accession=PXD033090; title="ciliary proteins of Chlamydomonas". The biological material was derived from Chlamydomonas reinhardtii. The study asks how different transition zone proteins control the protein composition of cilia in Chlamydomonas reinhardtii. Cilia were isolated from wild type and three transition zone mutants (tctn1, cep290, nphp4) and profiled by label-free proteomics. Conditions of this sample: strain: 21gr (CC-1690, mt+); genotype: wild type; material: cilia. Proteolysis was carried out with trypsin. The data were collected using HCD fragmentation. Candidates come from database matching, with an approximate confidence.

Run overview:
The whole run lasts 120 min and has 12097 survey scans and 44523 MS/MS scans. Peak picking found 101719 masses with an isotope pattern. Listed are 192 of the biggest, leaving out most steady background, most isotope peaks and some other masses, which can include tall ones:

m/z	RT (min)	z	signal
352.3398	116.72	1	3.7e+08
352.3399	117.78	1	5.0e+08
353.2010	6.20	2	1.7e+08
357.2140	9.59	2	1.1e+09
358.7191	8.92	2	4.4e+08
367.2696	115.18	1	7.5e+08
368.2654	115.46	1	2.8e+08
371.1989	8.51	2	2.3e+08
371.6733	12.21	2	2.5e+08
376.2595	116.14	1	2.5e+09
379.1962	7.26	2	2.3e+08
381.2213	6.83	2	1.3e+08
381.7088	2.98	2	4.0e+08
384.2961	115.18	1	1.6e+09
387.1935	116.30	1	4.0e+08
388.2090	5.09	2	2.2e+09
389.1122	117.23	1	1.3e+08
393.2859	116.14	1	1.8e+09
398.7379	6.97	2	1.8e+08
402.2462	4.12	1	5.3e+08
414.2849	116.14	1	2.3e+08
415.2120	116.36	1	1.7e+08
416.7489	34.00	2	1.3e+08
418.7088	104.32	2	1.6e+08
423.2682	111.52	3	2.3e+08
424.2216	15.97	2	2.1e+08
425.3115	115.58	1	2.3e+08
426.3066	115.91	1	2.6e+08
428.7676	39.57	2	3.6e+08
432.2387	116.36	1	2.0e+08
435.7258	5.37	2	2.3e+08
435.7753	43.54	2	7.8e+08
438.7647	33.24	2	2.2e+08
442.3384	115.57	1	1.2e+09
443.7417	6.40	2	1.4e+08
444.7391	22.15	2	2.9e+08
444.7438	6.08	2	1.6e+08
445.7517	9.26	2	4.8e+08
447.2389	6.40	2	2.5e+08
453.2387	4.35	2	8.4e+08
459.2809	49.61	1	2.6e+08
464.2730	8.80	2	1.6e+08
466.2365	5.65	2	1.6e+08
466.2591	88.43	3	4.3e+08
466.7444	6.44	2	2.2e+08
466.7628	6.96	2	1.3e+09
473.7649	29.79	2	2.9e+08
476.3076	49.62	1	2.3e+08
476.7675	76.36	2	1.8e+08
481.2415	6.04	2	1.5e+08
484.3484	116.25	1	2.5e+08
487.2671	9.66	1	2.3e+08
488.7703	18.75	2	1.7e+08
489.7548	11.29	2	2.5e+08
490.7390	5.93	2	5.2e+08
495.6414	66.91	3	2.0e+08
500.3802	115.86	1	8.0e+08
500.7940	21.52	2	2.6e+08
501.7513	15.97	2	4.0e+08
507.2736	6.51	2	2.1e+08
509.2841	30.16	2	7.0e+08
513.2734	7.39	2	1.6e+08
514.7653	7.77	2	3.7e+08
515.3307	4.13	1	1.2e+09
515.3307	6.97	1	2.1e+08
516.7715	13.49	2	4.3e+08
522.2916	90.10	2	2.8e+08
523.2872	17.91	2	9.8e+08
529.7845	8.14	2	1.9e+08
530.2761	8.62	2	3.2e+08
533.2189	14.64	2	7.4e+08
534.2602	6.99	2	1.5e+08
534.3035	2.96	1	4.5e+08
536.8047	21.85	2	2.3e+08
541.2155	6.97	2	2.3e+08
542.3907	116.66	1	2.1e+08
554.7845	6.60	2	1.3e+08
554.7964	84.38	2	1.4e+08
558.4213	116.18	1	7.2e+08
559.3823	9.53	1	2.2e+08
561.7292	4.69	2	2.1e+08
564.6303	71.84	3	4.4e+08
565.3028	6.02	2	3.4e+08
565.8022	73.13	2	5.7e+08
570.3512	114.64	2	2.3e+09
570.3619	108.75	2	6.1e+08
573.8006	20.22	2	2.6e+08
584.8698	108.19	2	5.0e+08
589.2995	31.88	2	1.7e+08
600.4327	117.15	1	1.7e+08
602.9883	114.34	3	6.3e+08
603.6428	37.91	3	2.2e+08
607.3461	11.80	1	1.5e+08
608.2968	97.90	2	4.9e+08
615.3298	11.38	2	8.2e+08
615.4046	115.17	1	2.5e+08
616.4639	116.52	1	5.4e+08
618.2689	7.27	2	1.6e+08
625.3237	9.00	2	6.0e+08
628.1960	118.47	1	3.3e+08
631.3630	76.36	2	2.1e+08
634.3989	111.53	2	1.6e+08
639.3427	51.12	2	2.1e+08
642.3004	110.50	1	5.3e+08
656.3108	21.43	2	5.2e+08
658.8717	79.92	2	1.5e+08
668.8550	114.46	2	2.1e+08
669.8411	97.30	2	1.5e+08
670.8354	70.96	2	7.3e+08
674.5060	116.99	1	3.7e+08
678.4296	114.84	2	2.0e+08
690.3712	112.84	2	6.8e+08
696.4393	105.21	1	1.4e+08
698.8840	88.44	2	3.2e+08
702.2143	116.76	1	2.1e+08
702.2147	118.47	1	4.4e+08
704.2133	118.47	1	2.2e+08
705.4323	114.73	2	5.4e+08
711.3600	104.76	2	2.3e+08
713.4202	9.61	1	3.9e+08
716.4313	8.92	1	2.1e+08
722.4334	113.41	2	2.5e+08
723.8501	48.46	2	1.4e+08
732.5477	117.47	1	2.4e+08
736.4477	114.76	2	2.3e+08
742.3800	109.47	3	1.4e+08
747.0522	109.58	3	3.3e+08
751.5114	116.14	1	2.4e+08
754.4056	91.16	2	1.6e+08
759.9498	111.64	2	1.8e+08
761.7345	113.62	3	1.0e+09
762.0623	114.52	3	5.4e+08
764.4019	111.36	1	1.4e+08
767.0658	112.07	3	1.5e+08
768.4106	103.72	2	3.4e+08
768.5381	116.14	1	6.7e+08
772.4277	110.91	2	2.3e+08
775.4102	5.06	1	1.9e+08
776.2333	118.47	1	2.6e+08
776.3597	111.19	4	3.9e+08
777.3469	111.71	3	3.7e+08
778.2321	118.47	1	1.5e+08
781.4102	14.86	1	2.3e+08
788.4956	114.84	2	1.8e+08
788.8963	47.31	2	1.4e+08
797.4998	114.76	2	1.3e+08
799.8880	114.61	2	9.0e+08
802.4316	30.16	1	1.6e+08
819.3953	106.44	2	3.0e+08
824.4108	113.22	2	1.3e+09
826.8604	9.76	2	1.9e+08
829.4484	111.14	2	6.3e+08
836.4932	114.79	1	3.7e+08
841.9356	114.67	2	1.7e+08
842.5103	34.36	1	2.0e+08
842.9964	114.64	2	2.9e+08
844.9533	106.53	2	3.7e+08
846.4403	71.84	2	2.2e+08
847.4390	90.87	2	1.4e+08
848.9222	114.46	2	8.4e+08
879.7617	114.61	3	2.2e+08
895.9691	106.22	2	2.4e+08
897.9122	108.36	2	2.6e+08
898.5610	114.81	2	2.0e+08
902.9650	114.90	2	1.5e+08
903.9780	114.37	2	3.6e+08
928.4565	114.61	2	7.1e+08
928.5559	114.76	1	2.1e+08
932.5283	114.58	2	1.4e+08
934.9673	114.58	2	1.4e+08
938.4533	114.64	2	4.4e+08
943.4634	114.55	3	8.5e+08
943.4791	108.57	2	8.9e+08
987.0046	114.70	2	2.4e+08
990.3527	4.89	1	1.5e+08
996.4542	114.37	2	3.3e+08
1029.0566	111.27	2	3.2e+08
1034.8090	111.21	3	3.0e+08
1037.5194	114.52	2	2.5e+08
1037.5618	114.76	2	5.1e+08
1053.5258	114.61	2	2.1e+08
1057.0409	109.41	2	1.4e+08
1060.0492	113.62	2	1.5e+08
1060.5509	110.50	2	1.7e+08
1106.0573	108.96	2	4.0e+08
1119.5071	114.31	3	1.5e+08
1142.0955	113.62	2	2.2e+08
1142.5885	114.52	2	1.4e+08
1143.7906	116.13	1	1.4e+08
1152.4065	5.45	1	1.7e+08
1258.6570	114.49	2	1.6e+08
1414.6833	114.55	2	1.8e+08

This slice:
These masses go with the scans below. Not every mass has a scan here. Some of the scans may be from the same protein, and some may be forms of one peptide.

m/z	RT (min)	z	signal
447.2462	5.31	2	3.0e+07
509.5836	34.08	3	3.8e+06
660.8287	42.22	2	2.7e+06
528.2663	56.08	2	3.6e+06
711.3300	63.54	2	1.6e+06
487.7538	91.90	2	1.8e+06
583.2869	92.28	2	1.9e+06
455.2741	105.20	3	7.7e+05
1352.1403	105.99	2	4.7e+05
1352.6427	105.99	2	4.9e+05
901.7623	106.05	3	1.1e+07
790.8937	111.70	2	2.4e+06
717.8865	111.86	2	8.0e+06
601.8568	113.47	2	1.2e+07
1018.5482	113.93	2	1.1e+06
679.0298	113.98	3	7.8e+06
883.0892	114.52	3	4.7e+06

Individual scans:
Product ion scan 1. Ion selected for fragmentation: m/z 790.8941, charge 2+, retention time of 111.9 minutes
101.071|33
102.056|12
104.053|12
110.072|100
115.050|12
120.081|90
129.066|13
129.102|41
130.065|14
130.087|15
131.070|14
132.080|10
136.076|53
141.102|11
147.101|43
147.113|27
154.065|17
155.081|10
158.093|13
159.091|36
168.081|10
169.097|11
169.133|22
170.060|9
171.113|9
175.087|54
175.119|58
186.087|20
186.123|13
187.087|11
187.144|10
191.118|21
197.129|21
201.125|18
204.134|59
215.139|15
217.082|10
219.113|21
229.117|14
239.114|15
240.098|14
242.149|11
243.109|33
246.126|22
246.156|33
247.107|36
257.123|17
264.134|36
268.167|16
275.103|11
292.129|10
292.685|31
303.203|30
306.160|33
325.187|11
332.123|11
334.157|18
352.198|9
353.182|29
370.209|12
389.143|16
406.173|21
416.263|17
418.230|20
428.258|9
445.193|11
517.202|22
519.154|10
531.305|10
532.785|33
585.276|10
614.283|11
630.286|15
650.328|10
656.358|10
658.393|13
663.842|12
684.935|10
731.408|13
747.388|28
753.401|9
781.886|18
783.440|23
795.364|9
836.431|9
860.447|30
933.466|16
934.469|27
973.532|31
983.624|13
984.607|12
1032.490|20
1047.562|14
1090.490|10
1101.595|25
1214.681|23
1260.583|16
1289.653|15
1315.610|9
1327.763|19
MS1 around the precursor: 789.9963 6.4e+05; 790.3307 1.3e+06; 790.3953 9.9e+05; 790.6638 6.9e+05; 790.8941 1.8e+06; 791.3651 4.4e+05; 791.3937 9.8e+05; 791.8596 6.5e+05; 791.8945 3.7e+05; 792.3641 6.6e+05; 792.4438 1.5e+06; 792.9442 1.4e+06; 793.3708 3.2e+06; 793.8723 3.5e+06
Peptide call: QYGGQLWSELDVGK selected as M+1
Est. probability: 99%
From: Dynein-1-alpha heavy chain, flagellar inner arm I1 complex (DHC1, Q9SMH3)
Fragment assignments: a1+ at 101.071, imm E at 102.056, y1-H2O+ at 129.102, y1-NH3+ at 130.087, imm Y at 136.076, y1+ at 147.113, imm W at 159.091, y2-H2O+ at 186.123, y2+ at 204.134, internal GGQ at 243.109, a2+ at 264.134, b2-NH3+ at 275.103, b2+ at 292.129, y3+ at 303.203, b3-NH3+ at 332.123, b4-NH3+ at 389.143, b4+ at 406.173, y4+ at 418.230, internal SELD at 445.193, b5-NH3+ at 517.202, b6-NH3+ at 630.286, y7+ at 747.388, precursor-NH3++ at 781.886, y8+ at 933.466, y8+ iso1 at 934.469

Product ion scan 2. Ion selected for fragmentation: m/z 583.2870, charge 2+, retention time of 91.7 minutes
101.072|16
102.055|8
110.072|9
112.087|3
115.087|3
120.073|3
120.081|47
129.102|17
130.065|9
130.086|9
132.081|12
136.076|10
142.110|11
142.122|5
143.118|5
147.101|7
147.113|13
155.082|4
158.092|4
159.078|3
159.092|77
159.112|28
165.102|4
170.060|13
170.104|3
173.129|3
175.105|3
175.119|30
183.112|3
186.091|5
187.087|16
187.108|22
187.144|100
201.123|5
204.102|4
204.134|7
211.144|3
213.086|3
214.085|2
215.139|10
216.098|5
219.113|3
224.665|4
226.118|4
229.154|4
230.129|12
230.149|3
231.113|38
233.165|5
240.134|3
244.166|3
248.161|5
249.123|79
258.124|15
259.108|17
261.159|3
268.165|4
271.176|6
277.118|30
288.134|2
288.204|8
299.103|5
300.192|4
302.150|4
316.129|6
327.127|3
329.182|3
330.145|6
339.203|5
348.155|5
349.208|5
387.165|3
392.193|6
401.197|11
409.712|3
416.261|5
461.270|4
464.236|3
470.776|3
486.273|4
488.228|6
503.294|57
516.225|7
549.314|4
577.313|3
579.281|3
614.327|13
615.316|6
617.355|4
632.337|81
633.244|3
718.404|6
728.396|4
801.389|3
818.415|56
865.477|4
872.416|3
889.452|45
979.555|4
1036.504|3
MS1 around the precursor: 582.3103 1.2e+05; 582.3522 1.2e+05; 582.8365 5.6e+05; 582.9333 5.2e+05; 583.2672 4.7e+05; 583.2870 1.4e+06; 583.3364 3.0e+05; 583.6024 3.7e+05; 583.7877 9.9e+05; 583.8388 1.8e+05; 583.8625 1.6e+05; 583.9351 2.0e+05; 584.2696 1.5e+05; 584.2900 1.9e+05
Peptide call: EFAWESQLR
Est. probability: 99%
From: Dynein-1-alpha heavy chain, flagellar inner arm I1 complex (DHC1, Q9SMH3)
Fragment assignments: imm Q at 101.072, a1+ at 102.055, imm R-NH3 at 112.087, imm F at 120.081, y1-NH3+ at 158.092, imm W at 159.092, y1+ at 175.119, internal SQ at 216.098, internal FA at 219.113, internal AW-CO at 230.129, a2+ at 249.123, internal AW at 258.124, b2-H2O+ at 259.108, y2-NH3+ at 271.176, b2+ at 277.118, internal WE-CO at 288.134, y2+ at 288.204, internal WE at 316.129, internal SQL at 329.182, b3-H2O+ at 330.145, b3+ at 348.155, internal AWE at 387.165, y6-NH3++ at 401.197, y6++ at 409.712, y3+ at 416.261, y4+ at 503.294, b4-H2O+ at 516.225, y5-H2O+ at 614.327, y5-NH3+ at 615.316, y5+ at 632.337, y6-NH3+ at 801.389, y6+ at 818.415, y7+ at 889.452

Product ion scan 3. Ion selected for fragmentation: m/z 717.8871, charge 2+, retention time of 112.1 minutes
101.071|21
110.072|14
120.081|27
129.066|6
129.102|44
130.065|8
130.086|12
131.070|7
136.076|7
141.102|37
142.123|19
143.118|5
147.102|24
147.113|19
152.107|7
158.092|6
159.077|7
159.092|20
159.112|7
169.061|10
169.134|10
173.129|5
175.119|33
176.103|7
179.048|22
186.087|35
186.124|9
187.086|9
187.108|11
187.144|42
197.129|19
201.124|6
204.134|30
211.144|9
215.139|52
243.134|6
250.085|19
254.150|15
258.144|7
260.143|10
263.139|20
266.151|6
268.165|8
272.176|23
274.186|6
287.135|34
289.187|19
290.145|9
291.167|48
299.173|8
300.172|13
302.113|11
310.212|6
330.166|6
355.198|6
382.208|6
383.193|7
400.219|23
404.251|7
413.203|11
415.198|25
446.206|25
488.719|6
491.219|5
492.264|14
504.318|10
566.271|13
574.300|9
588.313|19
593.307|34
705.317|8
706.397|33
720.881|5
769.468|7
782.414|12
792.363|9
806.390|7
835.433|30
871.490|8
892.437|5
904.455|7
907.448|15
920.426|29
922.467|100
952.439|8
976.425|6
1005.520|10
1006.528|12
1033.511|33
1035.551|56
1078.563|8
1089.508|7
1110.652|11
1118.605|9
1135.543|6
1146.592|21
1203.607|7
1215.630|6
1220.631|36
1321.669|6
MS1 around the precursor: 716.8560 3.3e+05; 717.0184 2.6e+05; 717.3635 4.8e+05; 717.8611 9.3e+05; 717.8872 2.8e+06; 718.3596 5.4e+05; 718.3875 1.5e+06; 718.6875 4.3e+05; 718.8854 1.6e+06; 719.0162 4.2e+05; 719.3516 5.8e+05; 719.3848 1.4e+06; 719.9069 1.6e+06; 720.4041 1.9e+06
Peptide call: LTGQLSELTSMVR
Est. probability: 99%
From: Dynein-1-alpha heavy chain, flagellar inner arm I1 complex (DHC1, Q9SMH3)
Fragment assignments: imm Q at 101.071, y1-NH3+ at 158.092, y1+ at 175.119, a2+ at 187.144, b2-H2O+ at 197.129, b2+ at 215.139, b3-H2O+ at 254.150, y2+ at 274.186, internal TGQ at 287.135, internal GQL at 299.173, internal LSE at 330.166, b4-H2O+ at 382.208, b4-NH3+ at 383.193, b4+ at 400.219, y4+ at 492.264, y5+ at 593.307, y6+ at 706.397, y7+ at 835.433, y8-H2O+ at 904.455, y8+ at 922.467, y9+ at 1035.551, y10-NH3+ at 1146.592, y11-NH3+ at 1203.607, y11+ at 1220.631, y12+ at 1321.669

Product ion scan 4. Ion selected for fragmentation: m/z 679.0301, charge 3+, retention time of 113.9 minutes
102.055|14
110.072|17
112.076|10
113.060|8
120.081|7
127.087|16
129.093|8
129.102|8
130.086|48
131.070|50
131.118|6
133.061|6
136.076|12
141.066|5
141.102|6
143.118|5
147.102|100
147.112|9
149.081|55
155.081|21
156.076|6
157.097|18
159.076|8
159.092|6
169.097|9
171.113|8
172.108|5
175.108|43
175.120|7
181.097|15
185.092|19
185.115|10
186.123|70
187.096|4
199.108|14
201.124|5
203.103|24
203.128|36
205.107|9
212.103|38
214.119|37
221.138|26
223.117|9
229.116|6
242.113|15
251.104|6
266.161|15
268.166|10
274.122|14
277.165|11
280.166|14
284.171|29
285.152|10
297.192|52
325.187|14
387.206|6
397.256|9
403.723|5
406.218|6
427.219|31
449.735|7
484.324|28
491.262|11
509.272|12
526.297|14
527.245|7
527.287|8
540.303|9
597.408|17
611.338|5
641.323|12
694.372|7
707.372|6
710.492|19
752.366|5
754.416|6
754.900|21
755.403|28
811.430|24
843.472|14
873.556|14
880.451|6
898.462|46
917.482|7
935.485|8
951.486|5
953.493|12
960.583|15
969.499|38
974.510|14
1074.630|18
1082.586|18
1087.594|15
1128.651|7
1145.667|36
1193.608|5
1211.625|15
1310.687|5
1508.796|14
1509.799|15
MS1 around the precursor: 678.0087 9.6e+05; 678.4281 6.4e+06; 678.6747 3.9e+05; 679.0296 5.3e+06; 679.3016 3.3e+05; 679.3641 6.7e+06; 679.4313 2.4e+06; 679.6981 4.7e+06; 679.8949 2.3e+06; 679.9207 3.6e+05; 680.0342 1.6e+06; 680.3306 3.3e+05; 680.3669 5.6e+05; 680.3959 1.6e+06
Peptide call: TTGPGLPTVELASGLDELHK
Est. probability: 99%
From: Dynein-1-alpha heavy chain, flagellar inner arm I1 complex (DHC1, Q9SMH3)
Fragment assignments: imm E at 102.055, imm H at 110.072, y1-H2O+ at 129.102, y1-NH3+ at 130.086, y1+ at 147.112, a2+ at 175.108, b2-H2O+ at 185.092, b2+ at 203.103, internal GPG at 212.103, b3-H2O+ at 242.113, y2-H2O+ at 266.161, internal PGL at 268.166, y2+ at 284.171, internal GPGL at 325.187, y3+ at 397.256, y7++ at 406.218, internal PTVE at 427.219, y8++ at 449.735, b6-H2O+ at 509.272, y4+ at 526.297, b6+ at 527.287, internal PTVEL at 540.303, internal PTVELA at 611.338, y5+ at 641.323, b8-H2O+ at 707.372, y6+ at 754.416, y14++ at 754.900, y14++ iso1 at 755.403, y7+ at 811.430, y8-H2O+ at 880.451, y8+ at 898.462, b10-H2O+ at 935.485, y9-H2O+ at 951.486, b10+ at 953.493, y9+ at 969.499, y10+ at 1082.586, y11-H2O+ at 1193.608, y11+ at 1211.625, y12+ at 1310.687, y14+ at 1508.796, y14+ iso1 at 1509.799

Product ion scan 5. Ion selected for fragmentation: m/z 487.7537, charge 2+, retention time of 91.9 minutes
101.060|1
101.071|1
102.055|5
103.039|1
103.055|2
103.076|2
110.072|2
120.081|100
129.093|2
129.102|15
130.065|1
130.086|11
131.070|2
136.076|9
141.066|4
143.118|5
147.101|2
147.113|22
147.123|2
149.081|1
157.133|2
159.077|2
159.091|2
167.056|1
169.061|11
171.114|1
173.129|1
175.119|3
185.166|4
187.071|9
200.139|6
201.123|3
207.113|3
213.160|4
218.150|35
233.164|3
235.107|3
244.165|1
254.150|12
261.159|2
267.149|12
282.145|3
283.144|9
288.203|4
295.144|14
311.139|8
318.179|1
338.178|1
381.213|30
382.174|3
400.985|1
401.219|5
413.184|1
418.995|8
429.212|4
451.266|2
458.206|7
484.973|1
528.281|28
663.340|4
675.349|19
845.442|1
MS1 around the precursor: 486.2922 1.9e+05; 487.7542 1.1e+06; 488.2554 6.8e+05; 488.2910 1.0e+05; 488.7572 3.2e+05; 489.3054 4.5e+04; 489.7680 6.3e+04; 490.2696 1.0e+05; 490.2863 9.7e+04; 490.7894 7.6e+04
Peptide call: EGIFFYAK
Est. probability: 99%
From: Dynein-1-alpha heavy chain, flagellar inner arm I1 complex (DHC1, Q9SMH3)
Fragment assignments: a1+ at 102.055, imm F at 120.081, y1-H2O+ at 129.102, y1-NH3+ at 130.086, imm Y at 136.076, internal GI-CO at 143.118, y1+ at 147.113, a2+ at 159.077, b2-H2O+ at 169.061, internal GI at 171.114, b2+ at 187.071, y2-H2O+ at 200.139, y2-NH3+ at 201.123, internal YA-CO at 207.113, y2+ at 218.150, internal IF-CO at 233.164, internal YA at 235.107, internal IF at 261.159, internal FF-CO at 267.149, b3-H2O+ at 282.145, internal FY-CO at 283.144, internal FF at 295.144, internal FY at 311.139, internal GIF at 318.179, y5++ at 338.178, y3+ at 381.213, internal FYA at 382.174, b4-H2O+ at 429.212, internal FFY at 458.206, y4+ at 528.281, y5+ at 675.349

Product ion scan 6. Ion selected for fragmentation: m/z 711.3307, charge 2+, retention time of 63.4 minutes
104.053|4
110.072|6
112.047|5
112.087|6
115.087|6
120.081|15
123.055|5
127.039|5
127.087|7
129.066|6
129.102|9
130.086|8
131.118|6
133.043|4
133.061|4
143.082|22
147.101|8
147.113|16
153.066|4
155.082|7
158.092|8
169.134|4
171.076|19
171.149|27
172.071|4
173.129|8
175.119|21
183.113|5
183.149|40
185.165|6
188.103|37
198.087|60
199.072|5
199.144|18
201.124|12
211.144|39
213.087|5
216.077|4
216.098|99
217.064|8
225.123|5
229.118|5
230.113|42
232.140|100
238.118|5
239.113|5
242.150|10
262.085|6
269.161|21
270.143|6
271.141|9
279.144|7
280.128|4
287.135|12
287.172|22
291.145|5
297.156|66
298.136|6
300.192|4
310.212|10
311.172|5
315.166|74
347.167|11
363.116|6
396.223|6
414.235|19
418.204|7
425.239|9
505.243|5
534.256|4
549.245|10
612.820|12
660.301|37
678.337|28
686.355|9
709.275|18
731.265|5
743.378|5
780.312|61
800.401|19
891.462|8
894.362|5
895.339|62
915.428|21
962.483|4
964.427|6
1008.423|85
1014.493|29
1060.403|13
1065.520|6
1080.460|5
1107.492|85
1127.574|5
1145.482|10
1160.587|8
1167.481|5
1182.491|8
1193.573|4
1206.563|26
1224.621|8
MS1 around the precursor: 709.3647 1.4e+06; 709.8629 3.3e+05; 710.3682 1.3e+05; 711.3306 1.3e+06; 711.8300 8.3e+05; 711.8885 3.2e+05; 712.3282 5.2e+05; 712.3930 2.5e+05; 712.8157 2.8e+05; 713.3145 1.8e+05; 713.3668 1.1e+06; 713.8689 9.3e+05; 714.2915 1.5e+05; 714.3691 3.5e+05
Peptide call: NTVVLDAC[Carbamidomethyl]MADGR
Est. probability: 99%
From: Dynein-1-alpha heavy chain, flagellar inner arm I1 complex (DHC1, Q9SMH3)
Fragment assignments: imm M at 104.053, imm R-NH3 at 112.087, imm C(cam) at 133.043, y1-NH3+ at 158.092, internal VV-CO at 171.149, internal TV-CO at 173.129, y1+ at 175.119, internal TV-H2O at 183.113, a2+ at 188.103, b2-H2O+ at 198.087, b2-NH3+ at 199.072, internal VV at 199.144, internal TV at 201.124, b2+ at 216.098, internal LD at 229.118, y2+ at 232.140, a3+ at 287.172, b3-H2O+ at 297.156, internal TVV at 300.192, b3+ at 315.166, y3+ at 347.167, internal AC[Carbamidomethyl]M at 363.116, b4-H2O+ at 396.223, b4+ at 414.235, y4+ at 418.204, y5+ at 549.245, y6+ at 709.275, y7+ at 780.312, y8+ at 895.339, y9+ at 1008.423, y10+ at 1107.492, y11+ at 1206.563

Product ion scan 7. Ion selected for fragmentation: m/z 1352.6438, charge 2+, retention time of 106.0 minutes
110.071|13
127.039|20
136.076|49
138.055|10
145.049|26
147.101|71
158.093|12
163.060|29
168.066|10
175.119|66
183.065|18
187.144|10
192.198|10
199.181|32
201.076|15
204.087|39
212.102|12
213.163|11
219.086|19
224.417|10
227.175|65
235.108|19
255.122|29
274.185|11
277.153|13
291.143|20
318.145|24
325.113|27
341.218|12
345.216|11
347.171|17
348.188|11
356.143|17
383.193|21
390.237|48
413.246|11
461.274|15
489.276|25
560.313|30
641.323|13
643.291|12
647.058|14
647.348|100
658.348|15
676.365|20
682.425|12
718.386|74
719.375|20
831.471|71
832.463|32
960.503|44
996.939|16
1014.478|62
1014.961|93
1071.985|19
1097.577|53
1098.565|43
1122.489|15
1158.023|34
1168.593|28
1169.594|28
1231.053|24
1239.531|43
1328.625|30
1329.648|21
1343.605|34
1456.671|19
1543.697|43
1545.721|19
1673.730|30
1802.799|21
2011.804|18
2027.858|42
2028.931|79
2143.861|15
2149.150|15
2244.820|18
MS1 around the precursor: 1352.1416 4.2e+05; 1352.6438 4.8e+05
Peptide call: LLYATNPEEESQ[Deamidated]C[Carbamidomethyl]AHELASASQVR
Est. probability: 65%
Also possible: LLYATNPEEESQC[Carbamidomethyl]AHELASASQVR selected as M+1 (20%)
Either deamidation, or the instrument picked a heavier isotope.
From: Dynein-1-alpha heavy chain, flagellar inner arm I1 complex (DHC1, Q9SMH3)
Fragment assignments (first sequence): imm H at 110.071, imm Y at 136.076, y1-NH3+ at 158.093, y1+ at 175.119, a2+ at 199.181, internal NP at 212.102, b2+ at 227.175, internal YA at 235.108, y2+ at 274.185, internal LY at 277.153, internal LYA at 348.188, internal PEE at 356.143, b3+ at 390.237, b4+ at 461.274, y4+ at 489.276, y5+ at 560.313, y6+ at 647.348, b6-H2O+ at 658.348, b6+ at 676.365, y7+ at 718.386, y8+ at 831.471, y9+ at 960.503, b9-NH3+ at 1014.478, y18++ at 1014.961, y19++ at 1071.985, y10+ at 1097.577, y20++ at 1122.489, y21++ at 1158.023, y11+ at 1168.593, y11+ iso1 at 1169.594, y22-NH3++ at 1231.053, y22++ at 1239.531, y12+ at 1328.625, precursor-H2O++ at 1343.605, y15+ at 1673.730, y16+ at 1802.799, y18+ at 2028.931

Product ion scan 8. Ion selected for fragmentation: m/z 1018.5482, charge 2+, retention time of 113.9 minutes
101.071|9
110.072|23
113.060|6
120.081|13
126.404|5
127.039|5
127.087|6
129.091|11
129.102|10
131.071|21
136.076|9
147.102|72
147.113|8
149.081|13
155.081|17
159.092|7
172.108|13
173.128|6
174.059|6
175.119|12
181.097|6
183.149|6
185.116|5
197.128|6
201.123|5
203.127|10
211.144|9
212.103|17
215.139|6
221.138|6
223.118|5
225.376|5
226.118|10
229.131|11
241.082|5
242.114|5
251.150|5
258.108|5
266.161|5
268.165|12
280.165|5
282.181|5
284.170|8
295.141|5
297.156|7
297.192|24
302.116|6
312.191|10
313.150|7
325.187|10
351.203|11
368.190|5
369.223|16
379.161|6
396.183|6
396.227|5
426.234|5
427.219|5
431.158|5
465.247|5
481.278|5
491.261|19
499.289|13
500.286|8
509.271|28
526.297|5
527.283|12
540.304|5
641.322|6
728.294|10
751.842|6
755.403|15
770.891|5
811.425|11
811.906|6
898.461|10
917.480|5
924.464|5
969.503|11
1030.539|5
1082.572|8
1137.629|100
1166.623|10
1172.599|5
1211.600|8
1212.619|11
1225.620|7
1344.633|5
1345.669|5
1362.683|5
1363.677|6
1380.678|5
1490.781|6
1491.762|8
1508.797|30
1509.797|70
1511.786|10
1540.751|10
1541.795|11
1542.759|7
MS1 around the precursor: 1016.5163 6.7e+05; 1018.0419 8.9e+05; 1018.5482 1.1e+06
Peptide call: TTGPGLPTVELASGLDELHK selected as M+1
Est. probability: 90%
From: Dynein-1-alpha heavy chain, flagellar inner arm I1 complex (DHC1, Q9SMH3)
Fragment assignments: imm H at 110.072, y1-H2O+ at 129.102, y1+ at 147.113, internal GPG at 212.103, b3-H2O+ at 242.114, y2-H2O+ at 266.161, internal PGL at 268.165, y2+ at 284.170, internal LPT at 312.191, internal TGPG at 313.150, internal GPGL at 325.187, b5-H2O+ at 396.183, internal PTVE at 427.219, a6+ at 499.289, b6-H2O+ at 509.271, y4+ at 526.297, b6+ at 527.283, internal PTVEL at 540.304, y5+ at 641.322, y7+ at 811.425, y8+ at 898.461, y9+ at 969.503, y10+ at 1082.572, b12+ at 1137.629, y14-H2O+ at 1490.781, b16-H2O+ at 1491.762, y14+ at 1508.797, b16+ at 1509.797

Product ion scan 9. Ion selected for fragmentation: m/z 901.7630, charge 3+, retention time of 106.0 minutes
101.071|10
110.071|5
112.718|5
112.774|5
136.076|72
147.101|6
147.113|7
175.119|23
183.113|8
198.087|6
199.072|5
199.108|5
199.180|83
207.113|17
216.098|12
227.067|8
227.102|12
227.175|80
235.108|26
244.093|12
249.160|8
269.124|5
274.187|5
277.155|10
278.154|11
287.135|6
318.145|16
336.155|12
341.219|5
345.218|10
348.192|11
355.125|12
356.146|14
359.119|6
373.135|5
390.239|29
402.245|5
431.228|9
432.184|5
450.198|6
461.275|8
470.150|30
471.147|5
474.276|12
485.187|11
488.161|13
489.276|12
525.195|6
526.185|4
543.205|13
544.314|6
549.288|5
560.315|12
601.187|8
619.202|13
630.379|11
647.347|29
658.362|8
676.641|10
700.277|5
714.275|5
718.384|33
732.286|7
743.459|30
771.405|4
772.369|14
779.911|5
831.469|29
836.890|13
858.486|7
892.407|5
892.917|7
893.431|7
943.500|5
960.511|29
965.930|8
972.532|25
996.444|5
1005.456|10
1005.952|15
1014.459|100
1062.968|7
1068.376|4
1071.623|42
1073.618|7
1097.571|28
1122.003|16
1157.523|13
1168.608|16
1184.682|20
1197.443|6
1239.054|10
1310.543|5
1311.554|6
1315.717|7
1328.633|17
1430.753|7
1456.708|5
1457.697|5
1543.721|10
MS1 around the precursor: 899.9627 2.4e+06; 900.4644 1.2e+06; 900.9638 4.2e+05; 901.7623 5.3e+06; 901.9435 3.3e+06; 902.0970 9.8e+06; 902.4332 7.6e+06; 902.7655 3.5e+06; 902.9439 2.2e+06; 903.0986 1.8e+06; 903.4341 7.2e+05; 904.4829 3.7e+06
Peptide call: LLYATNPEEESQC[Carbamidomethyl]AHELASASQVR
Est. probability: 99%
From: Dynein-1-alpha heavy chain, flagellar inner arm I1 complex (DHC1, Q9SMH3)
Fragment assignments: imm Q at 101.071, imm H at 110.071, imm Y at 136.076, y1+ at 175.119, internal TN-H2O at 198.087, internal PE-CO at 199.108, a2+ at 199.180, internal YA-CO at 207.113, internal TN at 216.098, internal PE at 227.102, b2+ at 227.175, internal YA at 235.108, internal LY-CO at 249.160, internal ATN-H2O at 269.124, y2+ at 274.187, internal LY at 277.155, internal ATN at 287.135, internal YAT-H2O at 318.145, internal YAT at 336.155, internal LYA at 348.192, internal PEE at 356.146, b3+ at 390.239, y3+ at 402.245, internal YATN at 450.198, b4+ at 461.275, internal PEEE at 485.187, y4+ at 489.276, b5-H2O+ at 544.314, y10++ at 549.288, y5+ at 560.315, y6+ at 647.347, b6-H2O+ at 658.362, internal PEEESQ at 700.277, y7+ at 718.384, y14++ at 772.369, y8+ at 831.469, y15++ at 836.890, y16-H2O++ at 892.407, y9+ at 960.511, y17++ at 965.930, y18-H2O++ at 1005.456, y18-NH3++ at 1005.952, y18++ at 1014.459, y19-NH3++ at 1062.968, y10+ at 1097.571, y20++ at 1122.003, y21++ at 1157.523, y11+ at 1168.608, y22++ at 1239.054, y12+ at 1328.633, y13+ at 1456.708, y14+ at 1543.721
Further peaks fit a co-eluting peptide: EDQDMIVNDIRPVMK, charge 2, m/z 901.94; its peaks: y1+ at 147.113, y2+ at 278.154, b3+ at 373.135, y4+ at 474.276, b4+ at 488.161, b5+ at 619.202, y5+ at 630.379, b6+ at 732.286, y6+ at 743.459, y7+ at 858.486, y8+ at 972.532, y10+ at 1184.682, y11+ at 1315.717, y12+ at 1430.753

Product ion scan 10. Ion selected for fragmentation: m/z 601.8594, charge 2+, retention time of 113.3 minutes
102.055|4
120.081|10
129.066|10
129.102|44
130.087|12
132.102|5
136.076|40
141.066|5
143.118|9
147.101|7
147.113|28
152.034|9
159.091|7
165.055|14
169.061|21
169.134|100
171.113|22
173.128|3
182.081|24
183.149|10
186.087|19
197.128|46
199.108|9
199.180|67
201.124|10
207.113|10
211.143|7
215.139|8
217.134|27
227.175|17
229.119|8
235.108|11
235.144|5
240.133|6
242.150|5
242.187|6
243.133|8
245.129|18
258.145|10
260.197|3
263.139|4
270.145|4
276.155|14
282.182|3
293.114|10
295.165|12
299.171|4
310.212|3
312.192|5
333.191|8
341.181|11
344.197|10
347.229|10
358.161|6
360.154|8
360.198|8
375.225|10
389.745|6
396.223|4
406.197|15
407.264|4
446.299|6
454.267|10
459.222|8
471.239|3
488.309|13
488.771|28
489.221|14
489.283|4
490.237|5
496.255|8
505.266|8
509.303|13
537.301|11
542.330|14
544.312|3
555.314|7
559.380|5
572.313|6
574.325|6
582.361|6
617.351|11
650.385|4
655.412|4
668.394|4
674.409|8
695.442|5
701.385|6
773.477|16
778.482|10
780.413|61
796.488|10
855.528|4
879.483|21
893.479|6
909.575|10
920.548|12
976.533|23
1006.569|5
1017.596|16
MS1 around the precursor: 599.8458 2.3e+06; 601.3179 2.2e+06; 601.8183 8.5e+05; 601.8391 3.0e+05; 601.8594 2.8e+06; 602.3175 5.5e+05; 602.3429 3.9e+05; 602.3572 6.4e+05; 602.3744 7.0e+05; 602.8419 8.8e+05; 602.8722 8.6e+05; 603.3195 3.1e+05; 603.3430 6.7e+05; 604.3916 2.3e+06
Peptide call: LLPVYELVEK
Est. probability: 99%
From: Dynein-1-alpha heavy chain, flagellar inner arm I1 complex (DHC1, Q9SMH3)
Fragment assignments: imm E at 102.055, y1-H2O+ at 129.102, y1-NH3+ at 130.087, imm Y at 136.076, y1+ at 147.113, a2+ at 199.180, b2+ at 227.175, y2-H2O+ at 258.145, y2+ at 276.155, internal LPV at 310.212, y3+ at 375.225, internal YEL at 406.197, y4+ at 488.309, y8++ at 488.771, internal VYEL at 505.266, y5+ at 617.351, internal PVYELV at 701.385, y6+ at 780.413, y7+ at 879.483, y8+ at 976.533

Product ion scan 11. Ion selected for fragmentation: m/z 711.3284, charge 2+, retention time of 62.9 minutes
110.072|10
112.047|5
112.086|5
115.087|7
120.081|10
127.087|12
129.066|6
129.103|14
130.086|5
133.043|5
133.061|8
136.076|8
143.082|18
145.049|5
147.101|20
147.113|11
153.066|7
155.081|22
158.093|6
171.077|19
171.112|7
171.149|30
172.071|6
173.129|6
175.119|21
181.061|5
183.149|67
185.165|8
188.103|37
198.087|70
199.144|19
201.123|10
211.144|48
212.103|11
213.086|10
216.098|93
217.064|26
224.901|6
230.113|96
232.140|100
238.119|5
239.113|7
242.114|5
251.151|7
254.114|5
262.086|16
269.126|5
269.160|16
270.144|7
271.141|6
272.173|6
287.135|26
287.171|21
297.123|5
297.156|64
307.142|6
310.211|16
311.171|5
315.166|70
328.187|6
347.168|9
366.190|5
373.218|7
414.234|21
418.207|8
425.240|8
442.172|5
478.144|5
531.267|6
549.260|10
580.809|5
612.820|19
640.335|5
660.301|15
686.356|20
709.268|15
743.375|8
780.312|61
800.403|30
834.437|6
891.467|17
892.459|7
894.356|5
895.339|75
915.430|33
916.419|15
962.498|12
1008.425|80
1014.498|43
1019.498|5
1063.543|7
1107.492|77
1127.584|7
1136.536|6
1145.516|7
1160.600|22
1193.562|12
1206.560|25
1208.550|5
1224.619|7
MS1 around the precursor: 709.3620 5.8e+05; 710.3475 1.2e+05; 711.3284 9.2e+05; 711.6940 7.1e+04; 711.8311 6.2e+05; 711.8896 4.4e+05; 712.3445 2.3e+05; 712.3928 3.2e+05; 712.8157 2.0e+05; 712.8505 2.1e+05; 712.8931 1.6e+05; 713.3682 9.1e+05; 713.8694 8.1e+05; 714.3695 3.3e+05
The same precursor as scan 6. The peaks in common include scan 6's y2+, y3+, y4+, y7+, y8+, y9+, y10+ and y11+.
Peptide call: NTVVLDAC[Carbamidomethyl]MADGR
Est. probability: 99%
From: Dynein-1-alpha heavy chain, flagellar inner arm I1 complex (DHC1, Q9SMH3)
Fragment assignments: imm R-NH3 at 112.086, imm C(cam) at 133.043, y1-NH3+ at 158.093, internal VV-CO at 171.149, internal TV-CO at 173.129, y1+ at 175.119, a2+ at 188.103, b2-H2O+ at 198.087, internal VV at 199.144, internal TV at 201.123, b2+ at 216.098, y2+ at 232.140, a3+ at 287.171, b3-H2O+ at 297.156, b3+ at 315.166, internal VLD at 328.187, y3+ at 347.168, b4+ at 414.234, y4+ at 418.207, internal DAC[Carbamidomethyl]M at 478.144, y7+ at 780.312, y8+ at 895.339, y9+ at 1008.425, y10+ at 1107.492, y11+ at 1206.560

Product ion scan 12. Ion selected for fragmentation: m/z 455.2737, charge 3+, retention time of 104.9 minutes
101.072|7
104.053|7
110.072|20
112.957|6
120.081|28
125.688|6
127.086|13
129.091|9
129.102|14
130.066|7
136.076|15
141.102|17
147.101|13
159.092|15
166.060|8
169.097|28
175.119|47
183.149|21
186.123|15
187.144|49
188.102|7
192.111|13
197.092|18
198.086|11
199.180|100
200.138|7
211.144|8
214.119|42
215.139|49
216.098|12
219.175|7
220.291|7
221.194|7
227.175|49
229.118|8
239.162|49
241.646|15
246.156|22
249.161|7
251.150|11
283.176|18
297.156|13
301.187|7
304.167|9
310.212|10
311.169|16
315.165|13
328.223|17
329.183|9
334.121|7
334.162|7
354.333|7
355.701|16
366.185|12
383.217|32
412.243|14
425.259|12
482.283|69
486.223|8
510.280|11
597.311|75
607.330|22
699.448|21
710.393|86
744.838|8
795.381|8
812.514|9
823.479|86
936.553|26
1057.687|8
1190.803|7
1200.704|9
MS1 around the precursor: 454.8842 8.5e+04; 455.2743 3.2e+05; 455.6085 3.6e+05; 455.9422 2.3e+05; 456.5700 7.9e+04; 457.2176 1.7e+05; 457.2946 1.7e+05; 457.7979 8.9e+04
Peptide call: VNTLIIIDVHAR
Est. probability: 99%
From: Dynein-1-alpha heavy chain, flagellar inner arm I1 complex (DHC1, Q9SMH3)
Fragment assignments: imm H at 110.072, y1+ at 175.119, a2+ at 186.123, internal TL-CO at 187.144, internal NT-CO at 188.102, y3++ at 192.111, b2-NH3+ at 197.092, internal NT-H2O at 198.086, internal LI-CO at 199.180, b2+ at 214.119, internal TL at 215.139, internal NT at 216.098, internal LI at 227.175, internal ID at 229.118, y4++ at 241.646, y2+ at 246.156, b3-H2O+ at 297.156, internal TLI-H2O at 310.212, internal NTL-H2O at 311.169, b3+ at 315.165, internal TLI at 328.223, internal NTL at 329.183, y6++ at 355.701, y3-NH3+ at 366.185, y3+ at 383.217, y7++ at 412.243, y4+ at 482.283, y5+ at 597.311, y6+ at 710.393, y7+ at 823.479

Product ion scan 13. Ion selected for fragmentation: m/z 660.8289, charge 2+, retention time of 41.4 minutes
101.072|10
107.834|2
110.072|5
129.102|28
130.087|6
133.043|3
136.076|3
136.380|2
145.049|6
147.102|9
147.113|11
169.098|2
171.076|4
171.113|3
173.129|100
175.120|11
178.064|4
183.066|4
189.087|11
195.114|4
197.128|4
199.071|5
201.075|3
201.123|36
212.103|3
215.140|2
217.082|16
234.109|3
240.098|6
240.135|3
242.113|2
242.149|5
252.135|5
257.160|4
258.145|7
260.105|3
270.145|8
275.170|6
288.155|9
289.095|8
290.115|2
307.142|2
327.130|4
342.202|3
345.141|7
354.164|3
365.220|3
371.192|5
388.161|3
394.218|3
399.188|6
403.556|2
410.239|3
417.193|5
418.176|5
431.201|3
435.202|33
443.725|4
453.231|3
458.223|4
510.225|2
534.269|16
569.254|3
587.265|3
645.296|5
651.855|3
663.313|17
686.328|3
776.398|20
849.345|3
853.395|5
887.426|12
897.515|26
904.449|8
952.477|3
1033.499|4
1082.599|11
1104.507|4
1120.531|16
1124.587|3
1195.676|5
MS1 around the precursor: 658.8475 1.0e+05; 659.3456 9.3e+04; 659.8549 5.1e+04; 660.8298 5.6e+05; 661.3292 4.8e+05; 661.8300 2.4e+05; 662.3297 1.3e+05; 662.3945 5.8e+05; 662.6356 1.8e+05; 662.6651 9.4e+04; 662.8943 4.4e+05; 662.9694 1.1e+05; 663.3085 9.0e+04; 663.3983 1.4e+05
Peptide call: SLSEQLEVC[Carbamidomethyl]QK
Est. probability: 99%
From: Dynein-1-alpha heavy chain, flagellar inner arm I1 complex (DHC1, Q9SMH3)
Fragment assignments: imm Q at 101.072, y1-H2O+ at 129.102, y1-NH3+ at 130.087, imm C(cam) at 133.043, y1+ at 147.113, a2+ at 173.129, internal SE-CO at 189.087, internal SE-H2O at 199.071, b2+ at 201.123, internal SE at 217.082, internal QL at 242.149, y2-H2O+ at 257.160, y2-NH3+ at 258.145, internal VC[Carbamidomethyl] at 260.105, b3-H2O+ at 270.145, y2+ at 275.170, b3+ at 288.155, internal C[Carbamidomethyl]Q at 289.095, internal SEQ-H2O at 327.130, internal LEV at 342.202, internal SEQ at 345.141, internal EQL at 371.192, b4-H2O+ at 399.188, b4+ at 417.193, y3-NH3+ at 418.176, y3+ at 435.202, y7-H2O++ at 443.725, internal LSEQ at 458.223, y4+ at 534.269, y5-H2O+ at 645.296, y5+ at 663.313, y6+ at 776.398, y7-NH3+ at 887.426, y7+ at 904.449, y8+ at 1033.499, y9+ at 1120.531

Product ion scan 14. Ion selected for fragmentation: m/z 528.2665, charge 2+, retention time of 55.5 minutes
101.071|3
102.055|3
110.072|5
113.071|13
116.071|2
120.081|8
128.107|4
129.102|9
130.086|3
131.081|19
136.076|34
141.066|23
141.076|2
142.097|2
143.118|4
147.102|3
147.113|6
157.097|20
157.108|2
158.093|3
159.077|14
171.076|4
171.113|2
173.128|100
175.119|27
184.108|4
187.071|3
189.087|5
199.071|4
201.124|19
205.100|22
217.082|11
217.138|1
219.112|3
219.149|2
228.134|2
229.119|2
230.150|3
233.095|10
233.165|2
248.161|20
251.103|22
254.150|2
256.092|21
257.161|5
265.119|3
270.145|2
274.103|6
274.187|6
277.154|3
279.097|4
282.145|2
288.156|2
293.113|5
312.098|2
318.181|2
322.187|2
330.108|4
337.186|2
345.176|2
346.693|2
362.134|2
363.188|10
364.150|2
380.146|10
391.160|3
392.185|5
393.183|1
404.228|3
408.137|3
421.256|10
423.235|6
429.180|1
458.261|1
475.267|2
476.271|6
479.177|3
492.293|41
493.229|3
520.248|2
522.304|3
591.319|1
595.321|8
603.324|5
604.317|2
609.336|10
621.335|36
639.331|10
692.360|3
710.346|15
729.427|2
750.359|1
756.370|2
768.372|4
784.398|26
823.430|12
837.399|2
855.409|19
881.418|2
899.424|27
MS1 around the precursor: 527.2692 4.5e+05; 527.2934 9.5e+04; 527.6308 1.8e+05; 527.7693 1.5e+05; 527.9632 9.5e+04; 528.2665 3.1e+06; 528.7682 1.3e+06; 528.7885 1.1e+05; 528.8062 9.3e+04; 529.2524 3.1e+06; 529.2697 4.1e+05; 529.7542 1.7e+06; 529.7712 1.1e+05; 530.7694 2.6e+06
Peptide call: SLSEYLDTK
Est. probability: 99%
From: Dynein-1-alpha heavy chain, flagellar inner arm I1 complex (DHC1, Q9SMH3)
Fragment assignments: imm E at 102.055, y1-H2O+ at 129.102, y1-NH3+ at 130.086, imm Y at 136.076, y1+ at 147.113, a2+ at 173.128, b2+ at 201.124, y2-H2O+ at 230.150, y2+ at 248.161, b3-H2O+ at 270.145, b3+ at 288.156, y3-H2O+ at 345.176, internal SEY-H2O at 362.134, y3+ at 363.188, internal SEY at 380.146, y4-H2O+ at 458.261, y4+ at 476.271, internal LSEY at 493.229, y5+ at 639.331, y6-H2O+ at 750.359, y6+ at 768.372, y7-H2O+ at 837.399, y7+ at 855.409
Further peaks fit a co-eluting peptide: GTDYEAFVR, charge 2, m/z 529.25; its peaks: b2+ at 159.077, y1+ at 175.119, b3+ at 274.103, y2+ at 274.187, y3+ at 421.256, y4+ at 492.293, y5+ at 621.335, y6+ at 784.398, y7+ at 899.424

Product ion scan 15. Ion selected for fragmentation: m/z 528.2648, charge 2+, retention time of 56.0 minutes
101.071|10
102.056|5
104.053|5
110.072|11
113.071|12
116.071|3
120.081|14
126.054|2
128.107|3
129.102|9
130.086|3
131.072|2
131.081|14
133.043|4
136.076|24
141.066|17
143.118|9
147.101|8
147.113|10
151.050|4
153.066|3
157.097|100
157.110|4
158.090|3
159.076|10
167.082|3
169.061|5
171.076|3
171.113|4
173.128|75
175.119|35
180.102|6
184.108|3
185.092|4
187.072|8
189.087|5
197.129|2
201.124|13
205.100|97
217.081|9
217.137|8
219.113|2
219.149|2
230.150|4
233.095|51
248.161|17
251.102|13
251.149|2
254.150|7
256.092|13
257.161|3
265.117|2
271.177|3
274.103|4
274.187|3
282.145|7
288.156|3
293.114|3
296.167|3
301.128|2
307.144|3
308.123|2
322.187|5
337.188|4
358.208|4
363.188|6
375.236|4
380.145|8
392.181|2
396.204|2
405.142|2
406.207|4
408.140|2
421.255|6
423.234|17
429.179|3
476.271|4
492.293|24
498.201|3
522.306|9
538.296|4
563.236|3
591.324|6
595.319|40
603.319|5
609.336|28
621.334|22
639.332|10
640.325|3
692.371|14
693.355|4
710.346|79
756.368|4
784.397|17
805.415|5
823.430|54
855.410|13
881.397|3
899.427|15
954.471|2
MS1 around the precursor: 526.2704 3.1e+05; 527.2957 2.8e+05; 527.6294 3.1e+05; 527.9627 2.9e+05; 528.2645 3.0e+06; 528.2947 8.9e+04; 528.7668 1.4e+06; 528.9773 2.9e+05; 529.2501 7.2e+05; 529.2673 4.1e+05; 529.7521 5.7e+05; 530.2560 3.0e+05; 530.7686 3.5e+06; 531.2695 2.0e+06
Same precursor as scan 14. Recurring here: that scan's b2+, b3+, y1+, y2+, y3+, y4+, y5+ and y7+.
Peptide call: SLSEYLDTK
Est. probability: 90%
From: Dynein-1-alpha heavy chain, flagellar inner arm I1 complex (DHC1, Q9SMH3)
Fragment assignments: imm E at 102.056, y1-H2O+ at 129.102, y1-NH3+ at 130.086, imm Y at 136.076, y1+ at 147.113, a2+ at 173.128, b2+ at 201.124, y2-H2O+ at 230.150, y2+ at 248.161, b3+ at 288.156, y3+ at 363.188, y4+ at 476.271, y5+ at 639.332, y7+ at 855.410
Further peaks fit a co-eluting peptide: EGLM[Oxidation]SVTFR, charge 2, m/z 528.26; its peaks: y1+ at 175.119, b2+ at 187.072, y2+ at 322.187, y3+ at 423.234, y4+ at 522.306, y5+ at 609.336, y6+ at 756.368

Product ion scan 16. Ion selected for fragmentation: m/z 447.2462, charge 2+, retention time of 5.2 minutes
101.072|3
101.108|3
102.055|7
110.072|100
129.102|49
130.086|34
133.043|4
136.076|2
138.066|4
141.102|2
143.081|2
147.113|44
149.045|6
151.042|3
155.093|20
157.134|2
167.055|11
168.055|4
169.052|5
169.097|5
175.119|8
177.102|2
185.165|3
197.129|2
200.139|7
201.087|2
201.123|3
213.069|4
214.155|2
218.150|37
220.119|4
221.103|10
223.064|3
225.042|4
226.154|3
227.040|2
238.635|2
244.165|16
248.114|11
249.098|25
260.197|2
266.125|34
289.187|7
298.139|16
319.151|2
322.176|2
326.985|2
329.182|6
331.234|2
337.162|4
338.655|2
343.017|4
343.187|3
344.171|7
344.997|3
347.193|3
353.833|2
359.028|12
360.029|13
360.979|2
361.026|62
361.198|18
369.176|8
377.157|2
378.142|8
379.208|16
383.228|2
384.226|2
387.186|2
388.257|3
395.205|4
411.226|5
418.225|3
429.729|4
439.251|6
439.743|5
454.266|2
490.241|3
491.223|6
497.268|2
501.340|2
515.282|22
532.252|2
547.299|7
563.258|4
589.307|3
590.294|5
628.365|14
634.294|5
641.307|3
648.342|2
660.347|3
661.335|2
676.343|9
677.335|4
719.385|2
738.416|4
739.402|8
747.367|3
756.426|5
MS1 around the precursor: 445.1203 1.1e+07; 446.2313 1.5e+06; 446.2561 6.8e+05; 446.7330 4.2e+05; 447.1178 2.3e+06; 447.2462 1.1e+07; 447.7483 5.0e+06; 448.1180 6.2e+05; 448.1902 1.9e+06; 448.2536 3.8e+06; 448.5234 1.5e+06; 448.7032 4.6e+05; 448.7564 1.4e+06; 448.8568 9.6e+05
Peptide call: HQLPAEAK
Est. probability: 99%
From: Dynein-1-alpha heavy chain, flagellar inner arm I1 complex (DHC1, Q9SMH3)
Fragment assignments: imm Q at 101.072, imm K at 101.108, imm E at 102.055, imm H at 110.072, y1-H2O+ at 129.102, y1-NH3+ at 130.086, internal PA-CO at 141.102, y1+ at 147.113, internal PA at 169.097, y2-H2O+ at 200.139, internal AE at 201.087, y2-NH3+ at 201.123, y2+ at 218.150, b4++ at 238.635, b2-H2O+ at 248.114, b2-NH3+ at 249.098, b2+ at 266.125, internal PAE at 298.139, y3-H2O+ at 329.182, y3+ at 347.193, b3-H2O+ at 361.198, internal PAEA at 369.176, b3+ at 379.208, internal LPAE at 411.226, y4+ at 418.225, y5-H2O+ at 497.268, y5+ at 515.282, b5+ at 547.299, y6+ at 628.365, a6+ at 648.342, b6+ at 676.343, y7-H2O+ at 738.416, y7-NH3+ at 739.402, y7+ at 756.426

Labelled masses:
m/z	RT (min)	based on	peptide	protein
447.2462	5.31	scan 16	HQLPAEAK	DHC1
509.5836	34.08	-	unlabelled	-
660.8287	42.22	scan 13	SLSEQLEVC[Carbamidomethyl]QK	DHC1
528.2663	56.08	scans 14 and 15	SLSEYLDTK	DHC1
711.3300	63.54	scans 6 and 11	NTVVLDAC[Carbamidomethyl]MADGR	DHC1
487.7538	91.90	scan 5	EGIFFYAK	DHC1
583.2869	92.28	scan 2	EFAWESQLR	DHC1
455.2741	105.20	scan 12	VNTLIIIDVHAR	DHC1
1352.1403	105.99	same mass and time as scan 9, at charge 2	LLYATNPEEESQC[Carbamidomethyl]AHELASASQVR	DHC1
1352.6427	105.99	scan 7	LLYATNPEEESQ[Deamidated]C[Carbamidomethyl]AHELASASQVR (uncertain)	DHC1
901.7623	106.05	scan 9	LLYATNPEEESQC[Carbamidomethyl]AHELASASQVR	DHC1
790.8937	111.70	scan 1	QYGGQLWSELDVGK selected as M+1	DHC1
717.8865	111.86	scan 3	LTGQLSELTSMVR	DHC1
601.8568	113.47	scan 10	LLPVYELVEK	DHC1
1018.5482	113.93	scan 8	TTGPGLPTVELASGLDELHK selected as M+1	DHC1
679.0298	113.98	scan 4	TTGPGLPTVELASGLDELHK	DHC1
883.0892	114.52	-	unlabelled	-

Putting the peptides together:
- Scans 1, 2, 3, 4, 5, 6, 7, 8, 9, 10, 11, 12, 13, 14, 15 and 16: 12 peptides of Dynein-1-alpha heavy chain, flagellar inner arm I1 complex (DHC1, Q9SMH3). These scans cover residues 1261-1284, 1332-1351, 1409-1422, 1442-1451, 1628-1635, 1654-1666, 1672-1691, 1785-1792, 1841-1853, 1864-1875 and 1891-1899 of its 4625 residues.